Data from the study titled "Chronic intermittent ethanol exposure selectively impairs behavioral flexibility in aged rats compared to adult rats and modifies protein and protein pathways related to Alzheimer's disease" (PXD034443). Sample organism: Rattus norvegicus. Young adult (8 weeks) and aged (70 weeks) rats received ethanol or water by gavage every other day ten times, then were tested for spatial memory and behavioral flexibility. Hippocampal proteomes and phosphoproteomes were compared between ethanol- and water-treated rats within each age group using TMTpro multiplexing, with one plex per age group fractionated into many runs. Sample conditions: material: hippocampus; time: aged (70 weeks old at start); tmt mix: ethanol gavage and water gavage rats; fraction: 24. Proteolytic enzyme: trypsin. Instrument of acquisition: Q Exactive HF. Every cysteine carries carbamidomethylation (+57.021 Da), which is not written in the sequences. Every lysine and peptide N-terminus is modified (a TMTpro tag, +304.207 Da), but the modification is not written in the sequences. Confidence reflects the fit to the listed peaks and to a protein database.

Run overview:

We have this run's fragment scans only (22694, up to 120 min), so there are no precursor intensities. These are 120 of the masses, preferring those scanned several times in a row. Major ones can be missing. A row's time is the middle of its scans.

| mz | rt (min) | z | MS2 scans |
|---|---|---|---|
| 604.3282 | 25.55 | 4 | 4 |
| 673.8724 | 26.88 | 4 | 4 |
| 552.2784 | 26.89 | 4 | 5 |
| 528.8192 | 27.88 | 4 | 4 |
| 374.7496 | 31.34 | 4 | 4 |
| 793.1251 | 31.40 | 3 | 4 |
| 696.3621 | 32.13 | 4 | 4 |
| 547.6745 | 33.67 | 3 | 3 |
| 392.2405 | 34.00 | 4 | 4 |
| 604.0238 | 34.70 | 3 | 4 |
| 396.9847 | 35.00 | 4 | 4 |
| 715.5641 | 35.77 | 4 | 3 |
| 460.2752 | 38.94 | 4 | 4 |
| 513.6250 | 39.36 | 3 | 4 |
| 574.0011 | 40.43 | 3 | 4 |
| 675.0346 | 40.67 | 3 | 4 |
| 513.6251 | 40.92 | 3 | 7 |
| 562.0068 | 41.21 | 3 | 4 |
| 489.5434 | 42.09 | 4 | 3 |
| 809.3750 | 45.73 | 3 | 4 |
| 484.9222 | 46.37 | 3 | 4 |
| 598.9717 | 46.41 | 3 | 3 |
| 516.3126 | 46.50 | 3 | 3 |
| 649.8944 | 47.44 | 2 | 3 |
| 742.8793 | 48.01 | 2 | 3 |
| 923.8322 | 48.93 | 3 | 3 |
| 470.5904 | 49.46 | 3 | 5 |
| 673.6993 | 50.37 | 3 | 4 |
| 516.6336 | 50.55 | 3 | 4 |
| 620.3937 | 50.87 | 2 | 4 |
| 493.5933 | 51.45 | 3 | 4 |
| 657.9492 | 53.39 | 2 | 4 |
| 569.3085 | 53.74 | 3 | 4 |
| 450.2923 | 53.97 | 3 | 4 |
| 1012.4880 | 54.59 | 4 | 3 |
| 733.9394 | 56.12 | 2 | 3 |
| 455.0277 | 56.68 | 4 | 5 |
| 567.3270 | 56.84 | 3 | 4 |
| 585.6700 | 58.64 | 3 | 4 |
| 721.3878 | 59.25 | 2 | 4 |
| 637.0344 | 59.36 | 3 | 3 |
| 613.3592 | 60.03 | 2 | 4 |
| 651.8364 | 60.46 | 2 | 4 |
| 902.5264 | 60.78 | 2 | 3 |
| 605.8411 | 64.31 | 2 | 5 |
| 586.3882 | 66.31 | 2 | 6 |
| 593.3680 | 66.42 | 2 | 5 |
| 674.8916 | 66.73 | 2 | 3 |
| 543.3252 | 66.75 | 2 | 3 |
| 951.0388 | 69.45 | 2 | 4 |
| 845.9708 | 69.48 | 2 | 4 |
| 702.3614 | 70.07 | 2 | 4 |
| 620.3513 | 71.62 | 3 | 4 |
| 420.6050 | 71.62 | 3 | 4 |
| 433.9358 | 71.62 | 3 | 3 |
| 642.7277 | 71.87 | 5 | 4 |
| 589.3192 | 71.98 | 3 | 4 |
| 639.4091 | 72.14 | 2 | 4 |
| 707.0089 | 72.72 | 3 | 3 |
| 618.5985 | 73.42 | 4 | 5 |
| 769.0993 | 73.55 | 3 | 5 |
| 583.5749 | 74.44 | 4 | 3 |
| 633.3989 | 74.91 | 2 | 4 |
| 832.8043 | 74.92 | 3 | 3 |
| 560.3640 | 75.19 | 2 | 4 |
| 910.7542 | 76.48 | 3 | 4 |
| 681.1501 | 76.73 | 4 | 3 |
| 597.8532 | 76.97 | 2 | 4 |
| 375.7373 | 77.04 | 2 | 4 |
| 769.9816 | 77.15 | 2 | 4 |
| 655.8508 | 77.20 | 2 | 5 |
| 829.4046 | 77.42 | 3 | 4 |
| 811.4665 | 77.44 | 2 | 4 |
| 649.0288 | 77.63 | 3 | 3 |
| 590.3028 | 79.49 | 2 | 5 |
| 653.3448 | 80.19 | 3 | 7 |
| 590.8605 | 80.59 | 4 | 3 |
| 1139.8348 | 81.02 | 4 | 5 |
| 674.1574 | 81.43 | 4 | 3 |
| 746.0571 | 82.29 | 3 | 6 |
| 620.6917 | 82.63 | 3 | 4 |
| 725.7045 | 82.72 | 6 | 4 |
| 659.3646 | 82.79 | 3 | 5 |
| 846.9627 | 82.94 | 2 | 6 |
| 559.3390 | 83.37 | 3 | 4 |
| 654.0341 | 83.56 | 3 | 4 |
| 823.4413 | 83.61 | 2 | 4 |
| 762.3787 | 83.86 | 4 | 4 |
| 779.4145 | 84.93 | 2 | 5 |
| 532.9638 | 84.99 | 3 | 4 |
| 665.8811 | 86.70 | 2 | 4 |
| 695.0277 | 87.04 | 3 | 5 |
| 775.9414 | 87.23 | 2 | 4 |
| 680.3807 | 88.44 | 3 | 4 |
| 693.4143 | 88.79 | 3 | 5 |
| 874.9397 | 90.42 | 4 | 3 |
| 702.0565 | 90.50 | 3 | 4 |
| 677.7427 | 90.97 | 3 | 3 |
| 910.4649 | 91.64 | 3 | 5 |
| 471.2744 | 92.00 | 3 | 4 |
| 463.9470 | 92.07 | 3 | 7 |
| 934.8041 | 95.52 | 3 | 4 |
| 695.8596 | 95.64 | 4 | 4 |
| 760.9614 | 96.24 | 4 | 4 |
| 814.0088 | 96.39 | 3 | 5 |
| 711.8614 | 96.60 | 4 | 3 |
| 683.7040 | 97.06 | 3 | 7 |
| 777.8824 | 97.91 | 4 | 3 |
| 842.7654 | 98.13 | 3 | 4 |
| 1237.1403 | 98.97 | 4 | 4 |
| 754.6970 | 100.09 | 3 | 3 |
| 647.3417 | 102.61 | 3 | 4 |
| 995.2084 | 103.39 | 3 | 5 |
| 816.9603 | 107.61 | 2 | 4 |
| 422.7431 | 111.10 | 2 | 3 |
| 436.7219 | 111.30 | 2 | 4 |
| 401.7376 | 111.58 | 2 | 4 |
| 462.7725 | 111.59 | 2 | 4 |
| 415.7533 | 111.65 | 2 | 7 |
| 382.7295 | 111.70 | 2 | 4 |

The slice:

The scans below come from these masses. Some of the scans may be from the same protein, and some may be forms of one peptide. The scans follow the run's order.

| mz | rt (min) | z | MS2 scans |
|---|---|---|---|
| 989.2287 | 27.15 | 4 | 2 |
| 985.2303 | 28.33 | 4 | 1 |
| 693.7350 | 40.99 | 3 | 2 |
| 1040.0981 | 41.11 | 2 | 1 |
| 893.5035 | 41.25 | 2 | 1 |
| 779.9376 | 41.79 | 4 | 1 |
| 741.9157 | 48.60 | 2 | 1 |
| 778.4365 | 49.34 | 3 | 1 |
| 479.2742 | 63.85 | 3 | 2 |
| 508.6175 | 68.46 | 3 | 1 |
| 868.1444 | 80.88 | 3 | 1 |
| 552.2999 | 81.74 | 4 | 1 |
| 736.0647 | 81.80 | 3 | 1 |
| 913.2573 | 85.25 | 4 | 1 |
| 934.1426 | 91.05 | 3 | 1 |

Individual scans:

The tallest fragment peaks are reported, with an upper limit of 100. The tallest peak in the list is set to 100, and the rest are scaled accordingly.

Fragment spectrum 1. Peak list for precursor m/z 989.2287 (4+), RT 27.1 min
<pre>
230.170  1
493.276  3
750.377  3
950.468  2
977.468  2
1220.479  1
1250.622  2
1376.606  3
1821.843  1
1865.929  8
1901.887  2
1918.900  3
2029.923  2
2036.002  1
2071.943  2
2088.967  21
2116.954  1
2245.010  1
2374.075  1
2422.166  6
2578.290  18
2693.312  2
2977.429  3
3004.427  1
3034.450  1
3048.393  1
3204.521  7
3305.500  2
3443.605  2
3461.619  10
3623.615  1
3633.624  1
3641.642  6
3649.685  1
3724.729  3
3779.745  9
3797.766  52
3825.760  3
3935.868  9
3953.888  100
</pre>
Interpreted peaks:
mz,ion
493.28,b2
750.38,b5
950.47,y10
977.47,b8
1250.62,y13
1376.61,b12
1821.84,y19
1865.93,b14
1901.89,y20-NH3
1918.90,y20
2036.00,b16
2071.94,y22-NH3
2088.97,y22
2578.29,y24
2693.31,y25
2977.43,y28
3004.43,b26
3034.45,y29
3204.52,y31
3443.61,y34-H2O
3461.62,y34
3953.89,precursor
Top hit: GMP(+15.99)GSP(+15.99)GGP(+15.99)GNDGKP(+15.99)GPP(+15.99)GSQGESGRP(+15.99)GP(+15.99)PGPSGPR (0.35)

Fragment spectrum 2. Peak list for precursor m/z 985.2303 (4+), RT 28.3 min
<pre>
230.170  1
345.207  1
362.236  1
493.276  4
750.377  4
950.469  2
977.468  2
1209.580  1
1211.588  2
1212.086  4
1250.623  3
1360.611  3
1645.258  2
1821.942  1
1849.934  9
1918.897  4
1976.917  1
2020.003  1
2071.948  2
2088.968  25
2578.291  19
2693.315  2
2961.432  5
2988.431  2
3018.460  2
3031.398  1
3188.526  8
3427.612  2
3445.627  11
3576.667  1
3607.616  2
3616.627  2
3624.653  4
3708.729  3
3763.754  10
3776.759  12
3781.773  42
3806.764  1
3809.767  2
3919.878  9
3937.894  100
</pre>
Interpreted peaks:
mz,ion
362.24,b1
493.28,b2
750.38,b5
950.47,y10
977.47,b8
1250.62,y13
1360.61,b12
1821.94,a14
1849.93,b14
1918.90,y20
2020.00,b16
2071.95,y22-NH3
2088.97,y22
2578.29,y24
2693.32,y25
2961.43,y28
2988.43,b26
3018.46,y29
3188.53,y31
3427.61,y34-H2O
3445.63,y34
3576.67,y35
3763.75,b35
3937.89,precursor
Top hit: GMP(+15.99)GSP(+15.99)GGPGNDGKP(+15.99)GPP(+15.99)GSQGESGRP(+15.99)GP(+15.99)PGPSGPR (0.15); or GMP(+15.99)GSP(+15.99)GGPGNDGKP(+15.99)GP(+15.99)PGSQGESGRP(+15.99)GPP(+15.99)GPSGPR (0.15)

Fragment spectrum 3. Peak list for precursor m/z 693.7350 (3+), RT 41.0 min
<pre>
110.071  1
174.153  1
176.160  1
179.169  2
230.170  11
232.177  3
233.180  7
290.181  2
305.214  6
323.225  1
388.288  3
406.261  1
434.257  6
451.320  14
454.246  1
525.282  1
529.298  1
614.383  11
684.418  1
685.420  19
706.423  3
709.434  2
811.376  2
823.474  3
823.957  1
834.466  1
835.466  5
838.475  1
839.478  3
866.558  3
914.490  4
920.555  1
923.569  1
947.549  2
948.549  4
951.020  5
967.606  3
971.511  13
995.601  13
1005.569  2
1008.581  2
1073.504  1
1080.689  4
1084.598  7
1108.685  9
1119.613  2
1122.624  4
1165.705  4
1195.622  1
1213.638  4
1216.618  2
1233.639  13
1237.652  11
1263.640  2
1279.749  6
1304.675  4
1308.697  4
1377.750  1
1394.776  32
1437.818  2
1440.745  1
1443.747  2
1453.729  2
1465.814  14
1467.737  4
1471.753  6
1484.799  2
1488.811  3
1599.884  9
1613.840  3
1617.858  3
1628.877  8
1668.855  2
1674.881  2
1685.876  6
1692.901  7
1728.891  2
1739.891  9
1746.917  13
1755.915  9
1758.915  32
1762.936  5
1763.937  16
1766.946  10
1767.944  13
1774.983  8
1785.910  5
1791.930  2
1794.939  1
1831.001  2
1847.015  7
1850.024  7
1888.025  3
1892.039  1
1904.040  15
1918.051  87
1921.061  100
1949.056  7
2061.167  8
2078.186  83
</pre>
Interpreted peaks:
mz,ion
305.21,whole tag
406.26,a1
434.26,b1
451.32,y1
614.38,y2
685.42,y3
823.47,y9++
866.56,b2
914.49,y5
967.61,a3
971.51,y6
995.60,b3
1080.69,a4
1084.60,y7
1108.69,b4
1165.71,b5
1195.62,y8-H2O
1213.64,y8
1279.75,b6
1377.75,b7-NH3
1394.78,b7
1437.82,a8
1465.81,b8
1628.88,b9
Top hit: EKELGNDAYK (0.99)

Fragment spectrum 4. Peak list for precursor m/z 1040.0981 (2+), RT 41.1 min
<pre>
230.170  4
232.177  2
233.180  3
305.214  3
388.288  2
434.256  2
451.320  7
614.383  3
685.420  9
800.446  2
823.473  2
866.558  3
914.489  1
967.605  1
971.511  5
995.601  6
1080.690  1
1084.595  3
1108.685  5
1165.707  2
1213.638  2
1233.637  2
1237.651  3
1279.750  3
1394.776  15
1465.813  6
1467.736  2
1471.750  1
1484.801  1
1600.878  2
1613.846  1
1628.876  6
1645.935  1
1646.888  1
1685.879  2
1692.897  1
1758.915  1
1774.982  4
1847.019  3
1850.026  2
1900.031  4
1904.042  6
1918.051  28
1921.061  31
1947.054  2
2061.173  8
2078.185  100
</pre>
The same neutral mass as scan 3, in a different charge state and at about the same time. Recurring here: that scan's y1, y2, y3, y5, y6, y7, y8 and y9++.
Interpreted peaks:
mz,ion
305.21,whole tag
434.26,b1
451.32,y1
614.38,y2
685.42,y3
800.45,y4
823.47,y9++
866.56,b2
914.49,y5
967.61,a3
971.51,y6
995.60,b3
1080.69,a4
1084.60,y7
1108.69,b4
1165.71,b5
1213.64,y8
1279.75,b6
1394.78,b7
1465.81,b8
1600.88,a9
1628.88,b9
1645.94,y9
Top hit: EKELGNDAYK (0.99)

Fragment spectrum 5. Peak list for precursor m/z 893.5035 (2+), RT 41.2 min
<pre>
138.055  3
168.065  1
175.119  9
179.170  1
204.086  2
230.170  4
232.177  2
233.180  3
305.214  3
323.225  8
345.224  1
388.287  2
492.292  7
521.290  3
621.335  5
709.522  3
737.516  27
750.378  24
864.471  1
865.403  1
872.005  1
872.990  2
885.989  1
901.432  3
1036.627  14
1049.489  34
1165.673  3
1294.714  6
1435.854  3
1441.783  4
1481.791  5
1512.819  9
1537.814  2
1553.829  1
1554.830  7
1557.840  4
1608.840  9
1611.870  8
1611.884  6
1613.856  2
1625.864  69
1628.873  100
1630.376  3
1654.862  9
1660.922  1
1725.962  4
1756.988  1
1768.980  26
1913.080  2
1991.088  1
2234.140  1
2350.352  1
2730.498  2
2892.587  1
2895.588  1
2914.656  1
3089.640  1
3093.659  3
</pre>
Interpreted peaks:
mz,ion
175.12,y1
305.21,whole tag
345.22,y3
492.29,y4
621.34,y5
709.52,a1
737.52,b1
750.38,y6
865.40,y7
1036.63,b4
1049.49,y9
1165.67,b5
1294.71,b6
1441.78,b7
1512.82,b8
1611.88,b9
Top hit: KPSDEEFAVR (0.99)

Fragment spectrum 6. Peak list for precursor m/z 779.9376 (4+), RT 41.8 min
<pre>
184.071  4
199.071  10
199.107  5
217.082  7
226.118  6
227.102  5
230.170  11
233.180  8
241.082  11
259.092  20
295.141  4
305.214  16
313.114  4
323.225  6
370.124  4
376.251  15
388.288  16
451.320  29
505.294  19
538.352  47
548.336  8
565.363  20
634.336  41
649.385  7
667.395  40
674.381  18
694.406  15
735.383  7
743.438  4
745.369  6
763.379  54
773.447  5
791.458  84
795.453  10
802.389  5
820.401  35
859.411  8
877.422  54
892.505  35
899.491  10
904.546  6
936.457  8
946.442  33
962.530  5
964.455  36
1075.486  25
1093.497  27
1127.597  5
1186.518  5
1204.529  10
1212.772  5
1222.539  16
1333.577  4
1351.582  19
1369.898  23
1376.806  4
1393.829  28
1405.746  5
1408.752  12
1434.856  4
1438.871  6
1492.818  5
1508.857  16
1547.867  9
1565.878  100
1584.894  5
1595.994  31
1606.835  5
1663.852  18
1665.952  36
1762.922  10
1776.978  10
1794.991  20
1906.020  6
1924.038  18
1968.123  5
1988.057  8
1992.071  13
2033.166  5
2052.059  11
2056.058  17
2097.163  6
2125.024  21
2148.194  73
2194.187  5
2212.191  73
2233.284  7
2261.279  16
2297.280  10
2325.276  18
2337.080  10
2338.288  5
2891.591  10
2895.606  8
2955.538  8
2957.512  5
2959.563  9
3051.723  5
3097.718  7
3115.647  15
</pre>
Interpreted peaks:
mz,ion
305.21,whole tag
451.32,y1
548.34,y2-NH3
565.36,y2
694.41,y3
773.45,y4-H2O
791.46,y4
904.55,y5
1369.90,b4
1595.99,b6
Top hit: KEAKPEPM(+15.99)EEDLPENK (0.90)

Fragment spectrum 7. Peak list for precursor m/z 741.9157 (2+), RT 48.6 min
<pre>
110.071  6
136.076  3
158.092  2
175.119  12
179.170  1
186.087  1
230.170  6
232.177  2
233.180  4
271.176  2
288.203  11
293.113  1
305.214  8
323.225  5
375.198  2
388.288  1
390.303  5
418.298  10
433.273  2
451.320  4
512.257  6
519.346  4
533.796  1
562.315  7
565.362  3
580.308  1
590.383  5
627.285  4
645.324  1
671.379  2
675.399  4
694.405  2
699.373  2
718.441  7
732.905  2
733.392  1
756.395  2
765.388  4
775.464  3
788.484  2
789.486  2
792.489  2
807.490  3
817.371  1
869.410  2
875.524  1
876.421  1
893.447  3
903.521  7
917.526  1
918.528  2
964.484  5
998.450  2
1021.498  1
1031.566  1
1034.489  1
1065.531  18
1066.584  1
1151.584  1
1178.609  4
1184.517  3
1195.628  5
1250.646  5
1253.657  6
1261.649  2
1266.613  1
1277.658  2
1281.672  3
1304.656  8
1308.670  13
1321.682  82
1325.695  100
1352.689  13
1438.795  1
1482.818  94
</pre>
Interpreted peaks:
mz,ion
136.08,imm(Y)
158.09,y1-NH3
175.12,y1
271.18,y2-NH3
288.20,y2
305.21,whole tag
390.30,a1
418.30,b1
519.35,b2
580.31,y4
590.38,b3
718.44,b4
732.91,precursor-H2O++
765.39,y6
775.46,b5
875.52,a6
876.42,y7-NH3
893.45,y7
903.52,b6
964.48,y8
1065.53,y9
1066.58,b7
1178.61,b8-NH3
1195.63,b8
1482.82,precursor
Top hit: ITAQGQYELR (0.99)

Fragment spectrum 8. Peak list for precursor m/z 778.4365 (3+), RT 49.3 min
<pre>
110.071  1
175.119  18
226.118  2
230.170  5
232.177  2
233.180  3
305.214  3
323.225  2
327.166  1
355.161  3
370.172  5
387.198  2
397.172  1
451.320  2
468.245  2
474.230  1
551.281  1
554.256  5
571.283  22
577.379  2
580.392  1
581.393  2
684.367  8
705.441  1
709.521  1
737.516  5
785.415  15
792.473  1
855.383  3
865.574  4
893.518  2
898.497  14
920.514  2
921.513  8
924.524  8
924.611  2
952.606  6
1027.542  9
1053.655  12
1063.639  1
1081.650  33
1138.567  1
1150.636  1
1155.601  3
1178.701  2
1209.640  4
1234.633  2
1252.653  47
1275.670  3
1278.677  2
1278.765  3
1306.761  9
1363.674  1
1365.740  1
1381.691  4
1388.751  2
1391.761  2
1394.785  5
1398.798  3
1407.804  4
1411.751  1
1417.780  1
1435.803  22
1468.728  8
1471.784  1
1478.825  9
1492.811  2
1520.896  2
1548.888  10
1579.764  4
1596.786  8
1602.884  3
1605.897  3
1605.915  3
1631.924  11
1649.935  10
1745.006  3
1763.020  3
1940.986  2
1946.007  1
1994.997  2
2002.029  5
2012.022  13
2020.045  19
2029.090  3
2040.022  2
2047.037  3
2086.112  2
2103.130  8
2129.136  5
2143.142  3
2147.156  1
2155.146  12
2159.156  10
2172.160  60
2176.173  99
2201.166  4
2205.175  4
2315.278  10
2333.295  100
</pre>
Interpreted peaks:
mz,ion
175.12,y1
305.21,whole tag
355.16,internal EPQ
370.17,y3-NH3
387.20,y3
397.17,internal PSPD
468.25,internal PQEI
474.23,y4
554.26,y5-NH3
571.28,y5
684.37,y6
709.52,a1
737.52,b1
785.42,y7
865.57,b2
898.50,y8
924.61,a3
952.61,b3
1027.54,y9
1053.66,a4
1063.64,b4-H2O
1081.65,b4
1138.57,y10-NH3
1155.60,y10
1178.70,b5
1234.63,y11-H2O
1252.65,y11
1278.77,a6
1306.76,b6
1363.67,y12-H2O
1381.69,y12
1407.80,a7
1417.78,b7-H2O
1435.80,b7
1468.73,y13
1520.90,a8
1548.89,b8
1579.76,y14-NH3
1596.79,y14
1631.92,b9-H2O
1649.94,b9
1745.01,b10-H2O
1763.02,b10
2333.30,precursor
Top hit: KQSEPQEITLPSPDR (0.99)

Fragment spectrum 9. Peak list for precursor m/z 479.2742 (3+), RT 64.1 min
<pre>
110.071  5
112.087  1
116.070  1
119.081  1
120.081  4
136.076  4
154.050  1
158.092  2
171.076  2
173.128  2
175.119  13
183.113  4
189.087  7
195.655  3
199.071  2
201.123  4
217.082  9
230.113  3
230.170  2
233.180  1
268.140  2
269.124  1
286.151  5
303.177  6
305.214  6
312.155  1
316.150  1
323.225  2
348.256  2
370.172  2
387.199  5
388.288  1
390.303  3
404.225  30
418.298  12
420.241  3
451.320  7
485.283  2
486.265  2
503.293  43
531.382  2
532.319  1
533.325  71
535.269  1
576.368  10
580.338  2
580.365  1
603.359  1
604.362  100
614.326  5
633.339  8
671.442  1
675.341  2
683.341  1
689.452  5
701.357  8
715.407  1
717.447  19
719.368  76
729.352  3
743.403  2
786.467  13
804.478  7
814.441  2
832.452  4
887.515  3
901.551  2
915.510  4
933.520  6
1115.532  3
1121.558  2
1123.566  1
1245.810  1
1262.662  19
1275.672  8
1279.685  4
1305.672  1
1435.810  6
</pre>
Interpreted peaks:
mz,ion
112.09,imm(R-NH3)
158.09,y1-NH3
173.13,internal LS-CO
175.12,y1
183.11,internal LS-H2O
189.09,internal SE-CO
199.07,internal SE-H2O
201.12,internal LS
217.08,internal SE
230.11,internal TQ
286.15,y2-NH3
303.18,y2
305.21,whole tag
316.15,internal SEV
387.20,y3-NH3
390.30,a1
404.23,y3
418.30,b1
485.28,y4-H2O
486.27,y4-NH3
503.29,y4
533.33,b2
576.37,a3
604.36,b3
614.33,y5-H2O
689.45,a4
701.36,y6-H2O
717.45,b4
719.37,y6
786.47,b5-H2O
804.48,b5
814.44,y7-H2O
832.45,y7
915.51,b6-H2O
933.52,b6
1435.81,precursor
Top hit: IDALSEVTQR (0.99)

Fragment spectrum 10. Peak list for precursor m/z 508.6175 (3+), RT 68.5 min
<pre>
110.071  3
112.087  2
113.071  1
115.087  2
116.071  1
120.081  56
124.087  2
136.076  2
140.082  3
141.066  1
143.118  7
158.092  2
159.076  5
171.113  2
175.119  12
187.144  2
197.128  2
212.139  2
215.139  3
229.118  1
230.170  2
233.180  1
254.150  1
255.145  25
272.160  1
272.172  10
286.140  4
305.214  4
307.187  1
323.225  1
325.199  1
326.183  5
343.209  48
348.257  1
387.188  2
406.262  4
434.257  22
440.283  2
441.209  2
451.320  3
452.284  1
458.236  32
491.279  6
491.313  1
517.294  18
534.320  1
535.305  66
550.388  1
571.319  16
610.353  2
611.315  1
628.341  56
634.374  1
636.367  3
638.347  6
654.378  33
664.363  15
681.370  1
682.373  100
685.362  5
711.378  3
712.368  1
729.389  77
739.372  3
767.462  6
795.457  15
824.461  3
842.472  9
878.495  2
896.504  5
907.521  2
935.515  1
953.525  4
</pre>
Interpreted peaks:
mz,ion
112.09,imm(R-NH3)
120.08,imm(F)
141.07,internal TG-H2O
143.12,internal GL-CO
158.09,y1-NH3
159.08,internal TG
171.11,internal GL
175.12,y1
187.14,internal IT-CO
197.13,internal IT-H2O
215.14,internal IT
229.12,internal LD
254.15,internal ITG-H2O
255.15,y2-NH3
272.16,internal ITG
272.17,y2
286.14,internal GLD
305.21,whole tag
325.20,y3-H2O
326.18,y3-NH3
343.21,y3
387.19,internal TGLD
406.26,a1
434.26,b1
441.21,y4-NH3
458.24,y4
517.29,b2-H2O
535.31,b2
571.32,y5
611.32,y6-NH3
628.34,y6
654.38,a3
664.36,b3-H2O
682.37,b3
711.38,y7-H2O
712.37,y7-NH3
729.39,y7
767.46,a4
795.46,b4
824.46,y8-H2O
842.47,y8
878.50,b5-H2O
896.50,b5
935.52,b6-H2O
953.53,b6
Top hit: ETFITGLDAPR (0.99)

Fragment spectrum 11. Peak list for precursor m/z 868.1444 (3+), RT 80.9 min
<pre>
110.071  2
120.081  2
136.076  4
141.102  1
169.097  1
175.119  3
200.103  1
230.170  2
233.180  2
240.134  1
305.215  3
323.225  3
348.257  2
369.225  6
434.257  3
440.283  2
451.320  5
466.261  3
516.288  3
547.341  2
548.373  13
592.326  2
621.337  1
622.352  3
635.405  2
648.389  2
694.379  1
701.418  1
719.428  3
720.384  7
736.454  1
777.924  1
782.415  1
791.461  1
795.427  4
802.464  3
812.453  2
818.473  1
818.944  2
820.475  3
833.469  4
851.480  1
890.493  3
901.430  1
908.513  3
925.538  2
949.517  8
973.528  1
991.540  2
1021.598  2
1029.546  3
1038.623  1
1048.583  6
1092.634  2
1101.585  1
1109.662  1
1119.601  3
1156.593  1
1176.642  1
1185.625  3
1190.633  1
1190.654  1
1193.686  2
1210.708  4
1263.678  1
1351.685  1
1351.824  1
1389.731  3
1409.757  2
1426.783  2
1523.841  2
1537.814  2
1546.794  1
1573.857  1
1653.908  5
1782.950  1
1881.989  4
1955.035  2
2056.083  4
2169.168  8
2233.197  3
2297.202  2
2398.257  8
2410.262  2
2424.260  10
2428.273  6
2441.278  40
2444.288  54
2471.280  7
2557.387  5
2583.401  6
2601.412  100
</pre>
Interpreted peaks:
mz,ion
175.12,y1
305.22,whole tag
369.23,y3
434.26,b1
547.34,b2
648.39,b3
694.38,y5-NH3
701.42,b4-H2O
719.43,b4
777.92,y13++
795.43,y6-NH3
802.46,b5-H2O
812.45,y6
818.94,y14-NH3++
820.48,b5
908.51,y7-NH3
925.54,y7
949.52,b6
1021.60,y8-NH3
1038.62,y8
1048.58,b7
1092.63,y9-NH3
1109.66,y9
1176.64,b8
1193.69,y10-NH3
1210.71,y10
1263.68,b9
1409.76,y12-NH3
1426.78,y12
1537.81,y13-NH3
1546.79,b12-H2O
1653.91,y14
1782.95,y15
1955.04,y17
2056.08,y18
2169.17,y19
Top hit: ELTATEVQSETALLTWRPPR (0.99)

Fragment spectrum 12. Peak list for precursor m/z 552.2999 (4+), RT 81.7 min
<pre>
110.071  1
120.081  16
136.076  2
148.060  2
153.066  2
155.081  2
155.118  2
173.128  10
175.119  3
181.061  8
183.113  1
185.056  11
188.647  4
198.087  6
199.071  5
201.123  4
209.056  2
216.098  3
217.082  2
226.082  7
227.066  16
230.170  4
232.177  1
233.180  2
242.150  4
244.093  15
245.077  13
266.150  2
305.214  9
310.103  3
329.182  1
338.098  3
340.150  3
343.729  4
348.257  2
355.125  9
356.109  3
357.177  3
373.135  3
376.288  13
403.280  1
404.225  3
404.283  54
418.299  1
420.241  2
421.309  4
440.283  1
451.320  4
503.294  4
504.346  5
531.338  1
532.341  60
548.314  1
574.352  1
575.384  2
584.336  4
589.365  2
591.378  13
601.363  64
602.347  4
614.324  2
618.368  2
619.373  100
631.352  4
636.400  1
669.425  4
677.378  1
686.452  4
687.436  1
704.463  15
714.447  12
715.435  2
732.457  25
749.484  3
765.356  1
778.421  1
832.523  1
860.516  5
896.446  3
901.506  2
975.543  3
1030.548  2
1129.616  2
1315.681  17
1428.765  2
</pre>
Interpreted peaks:
mz,ion
120.08,imm(F)
175.12,y1
305.21,whole tag
404.23,y3
420.24,b1
503.29,y4
614.32,y5-NH3
631.35,y5
778.42,y6
901.51,b5
1030.55,b6
1129.62,b7
1315.68,b9
1428.77,b10
Top hit: DLRPDEVADLFQVTQR (0.90)

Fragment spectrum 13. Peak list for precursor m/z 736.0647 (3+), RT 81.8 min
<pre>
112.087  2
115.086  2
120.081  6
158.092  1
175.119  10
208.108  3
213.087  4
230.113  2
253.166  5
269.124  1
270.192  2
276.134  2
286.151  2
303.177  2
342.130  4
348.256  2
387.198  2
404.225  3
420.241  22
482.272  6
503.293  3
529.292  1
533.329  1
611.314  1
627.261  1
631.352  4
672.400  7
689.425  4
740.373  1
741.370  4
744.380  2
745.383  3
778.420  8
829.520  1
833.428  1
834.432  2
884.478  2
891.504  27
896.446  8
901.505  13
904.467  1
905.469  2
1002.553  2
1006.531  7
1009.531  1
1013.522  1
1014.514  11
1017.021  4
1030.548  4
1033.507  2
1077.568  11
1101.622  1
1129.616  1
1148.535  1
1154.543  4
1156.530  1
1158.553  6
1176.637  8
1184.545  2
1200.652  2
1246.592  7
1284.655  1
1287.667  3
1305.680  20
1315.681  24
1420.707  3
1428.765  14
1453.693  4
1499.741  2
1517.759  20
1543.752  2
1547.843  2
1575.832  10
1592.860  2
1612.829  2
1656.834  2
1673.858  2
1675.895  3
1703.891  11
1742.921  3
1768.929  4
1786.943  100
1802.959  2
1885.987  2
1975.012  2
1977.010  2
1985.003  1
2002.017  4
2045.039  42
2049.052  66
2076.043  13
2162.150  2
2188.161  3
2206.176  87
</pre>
Same neutral mass as scan 12, at another charge and at about the same time. Shared peaks include that scan's b7, b9, b10, y1, y3, y4, y5 and y6.
Interpreted peaks:
mz,ion
112.09,imm(R-NH3)
120.08,imm(F)
158.09,y1-NH3
175.12,y1
213.09,internal PD
230.11,internal TQ
270.19,internal LR
276.13,internal FQ
286.15,y2-NH3
303.18,y2
342.13,internal PDE
387.20,y3-NH3
404.23,y3
420.24,b1
482.27,internal LRPD
503.29,y4
533.33,b2
627.26,internal PDEVAD
631.35,y5
672.40,b3-NH3
689.43,b3
778.42,y6
884.48,b5-NH3
891.50,y7
901.51,b5
1002.55,a6
1006.53,y8
1013.52,b6-NH3
1030.55,b6
1077.57,y9
1101.62,a7
1129.62,b7
1176.64,y10
1200.65,b8
1287.67,y11-H2O
1305.68,y11
1315.68,b9
1420.71,y12
1428.77,b10
1499.74,y13-H2O
1517.76,y13
1547.84,a11
1575.83,b11
1656.83,y14-NH3
1673.86,y14
1675.90,a12
1703.89,b12
1768.93,y15-H2O
1786.94,y15
1802.96,b13
1885.99,b14-H2O
2206.18,precursor
Top hit: DLRPDEVADLFQVTQR (0.99)

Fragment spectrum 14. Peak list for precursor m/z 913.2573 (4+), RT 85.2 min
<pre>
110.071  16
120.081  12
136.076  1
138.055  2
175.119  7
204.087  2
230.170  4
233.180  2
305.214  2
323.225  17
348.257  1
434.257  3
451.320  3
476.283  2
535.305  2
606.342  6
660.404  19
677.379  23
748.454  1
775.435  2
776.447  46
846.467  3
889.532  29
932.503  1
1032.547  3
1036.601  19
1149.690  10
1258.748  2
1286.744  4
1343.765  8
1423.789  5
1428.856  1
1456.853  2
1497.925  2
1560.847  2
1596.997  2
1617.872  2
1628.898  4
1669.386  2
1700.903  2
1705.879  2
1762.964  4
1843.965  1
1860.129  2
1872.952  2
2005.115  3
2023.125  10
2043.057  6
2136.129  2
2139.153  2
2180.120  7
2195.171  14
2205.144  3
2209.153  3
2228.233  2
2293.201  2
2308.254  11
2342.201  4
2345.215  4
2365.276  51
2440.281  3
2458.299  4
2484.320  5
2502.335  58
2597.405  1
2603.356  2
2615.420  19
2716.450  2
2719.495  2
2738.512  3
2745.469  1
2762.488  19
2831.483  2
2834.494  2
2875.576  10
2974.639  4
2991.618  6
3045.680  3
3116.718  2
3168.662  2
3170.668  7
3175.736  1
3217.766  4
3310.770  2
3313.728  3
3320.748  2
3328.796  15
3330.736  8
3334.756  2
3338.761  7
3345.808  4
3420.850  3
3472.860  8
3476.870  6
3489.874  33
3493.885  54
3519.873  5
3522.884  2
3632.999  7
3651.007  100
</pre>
Interpreted peaks: no assignments
Top hit: unassigned

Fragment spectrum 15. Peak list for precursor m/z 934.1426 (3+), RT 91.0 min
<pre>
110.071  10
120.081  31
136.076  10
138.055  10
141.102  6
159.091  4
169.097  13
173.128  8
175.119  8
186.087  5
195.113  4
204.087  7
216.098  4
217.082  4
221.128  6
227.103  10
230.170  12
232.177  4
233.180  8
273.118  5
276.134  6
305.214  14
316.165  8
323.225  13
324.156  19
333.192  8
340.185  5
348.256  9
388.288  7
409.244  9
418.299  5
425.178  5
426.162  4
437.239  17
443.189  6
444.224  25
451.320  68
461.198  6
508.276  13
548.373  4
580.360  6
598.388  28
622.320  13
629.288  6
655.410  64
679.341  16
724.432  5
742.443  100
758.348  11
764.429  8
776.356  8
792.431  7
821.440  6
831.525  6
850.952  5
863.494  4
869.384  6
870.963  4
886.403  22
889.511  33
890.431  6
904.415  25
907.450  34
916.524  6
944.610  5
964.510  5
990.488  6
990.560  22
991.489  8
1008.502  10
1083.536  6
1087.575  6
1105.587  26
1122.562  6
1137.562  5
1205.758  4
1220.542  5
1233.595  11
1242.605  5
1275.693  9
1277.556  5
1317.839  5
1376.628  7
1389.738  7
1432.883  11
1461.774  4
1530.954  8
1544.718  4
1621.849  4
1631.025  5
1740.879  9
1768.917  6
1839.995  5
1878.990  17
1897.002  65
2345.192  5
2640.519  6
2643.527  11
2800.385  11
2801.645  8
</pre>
Interpreted peaks: no assignments
Top hit: unidentified

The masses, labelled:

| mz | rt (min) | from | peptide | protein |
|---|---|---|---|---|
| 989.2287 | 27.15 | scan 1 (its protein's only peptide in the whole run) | GMP(+15.99)GSP(+15.99)GGP(+15.99)GNDGKP(+15.99)GPP(+15.99)GSQGESGRP(+15.99)GP(+15.99)PGPSGPR (only a guess) | Col3a1, if the peptide is right (rests on one peptide) |
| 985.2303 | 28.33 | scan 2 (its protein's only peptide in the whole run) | GMP(+15.99)GSP(+15.99)GGPGNDGKP(+15.99)GPP(+15.99)GSQGESGRP(+15.99)GP(+15.99)PGPSGPR (only a guess) | Col3a1, if the peptide is right (rests on one peptide) |
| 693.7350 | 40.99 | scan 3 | EKELGNDAYK | Stip1 |
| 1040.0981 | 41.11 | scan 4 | EKELGNDAYK | Stip1 |
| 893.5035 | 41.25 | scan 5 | KPSDEEFAVR | Arhgef7 |
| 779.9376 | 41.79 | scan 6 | KEAKPEPM(+15.99)EEDLPENK | Stip1 |
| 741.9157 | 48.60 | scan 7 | ITAQGQYELR | Tnc |
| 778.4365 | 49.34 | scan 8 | KQSEPQEITLPSPDR | Tnc |
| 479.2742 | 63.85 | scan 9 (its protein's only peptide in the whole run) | IDALSEVTQR | Kbtbd2 (rests on one peptide) |
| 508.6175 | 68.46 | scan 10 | ETFITGLDAPR | Tnc |
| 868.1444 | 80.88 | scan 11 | ELTATEVQSETALLTWRPPR | Tnc |
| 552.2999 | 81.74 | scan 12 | DLRPDEVADLFQVTQR | Fhit |
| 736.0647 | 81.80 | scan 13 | DLRPDEVADLFQVTQR | Fhit |
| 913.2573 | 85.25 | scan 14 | unassigned | - |
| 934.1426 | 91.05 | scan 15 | unassigned | - |

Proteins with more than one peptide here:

- Scans 3, 4 and 6: 2 peptides of Stress-induced-phosphoprotein 1 (Stip1, O35814). These scans cover residues 207-222 and 228-237 of its 543 residues.
- Scans 7, 8, 10 and 11: 4 peptides of Tenascin (Tnc, A0A8I6ARC1). These scans cover residues 887-897, 1660-1674, 1893-1912 and 2065-2074 of its 2202 residues.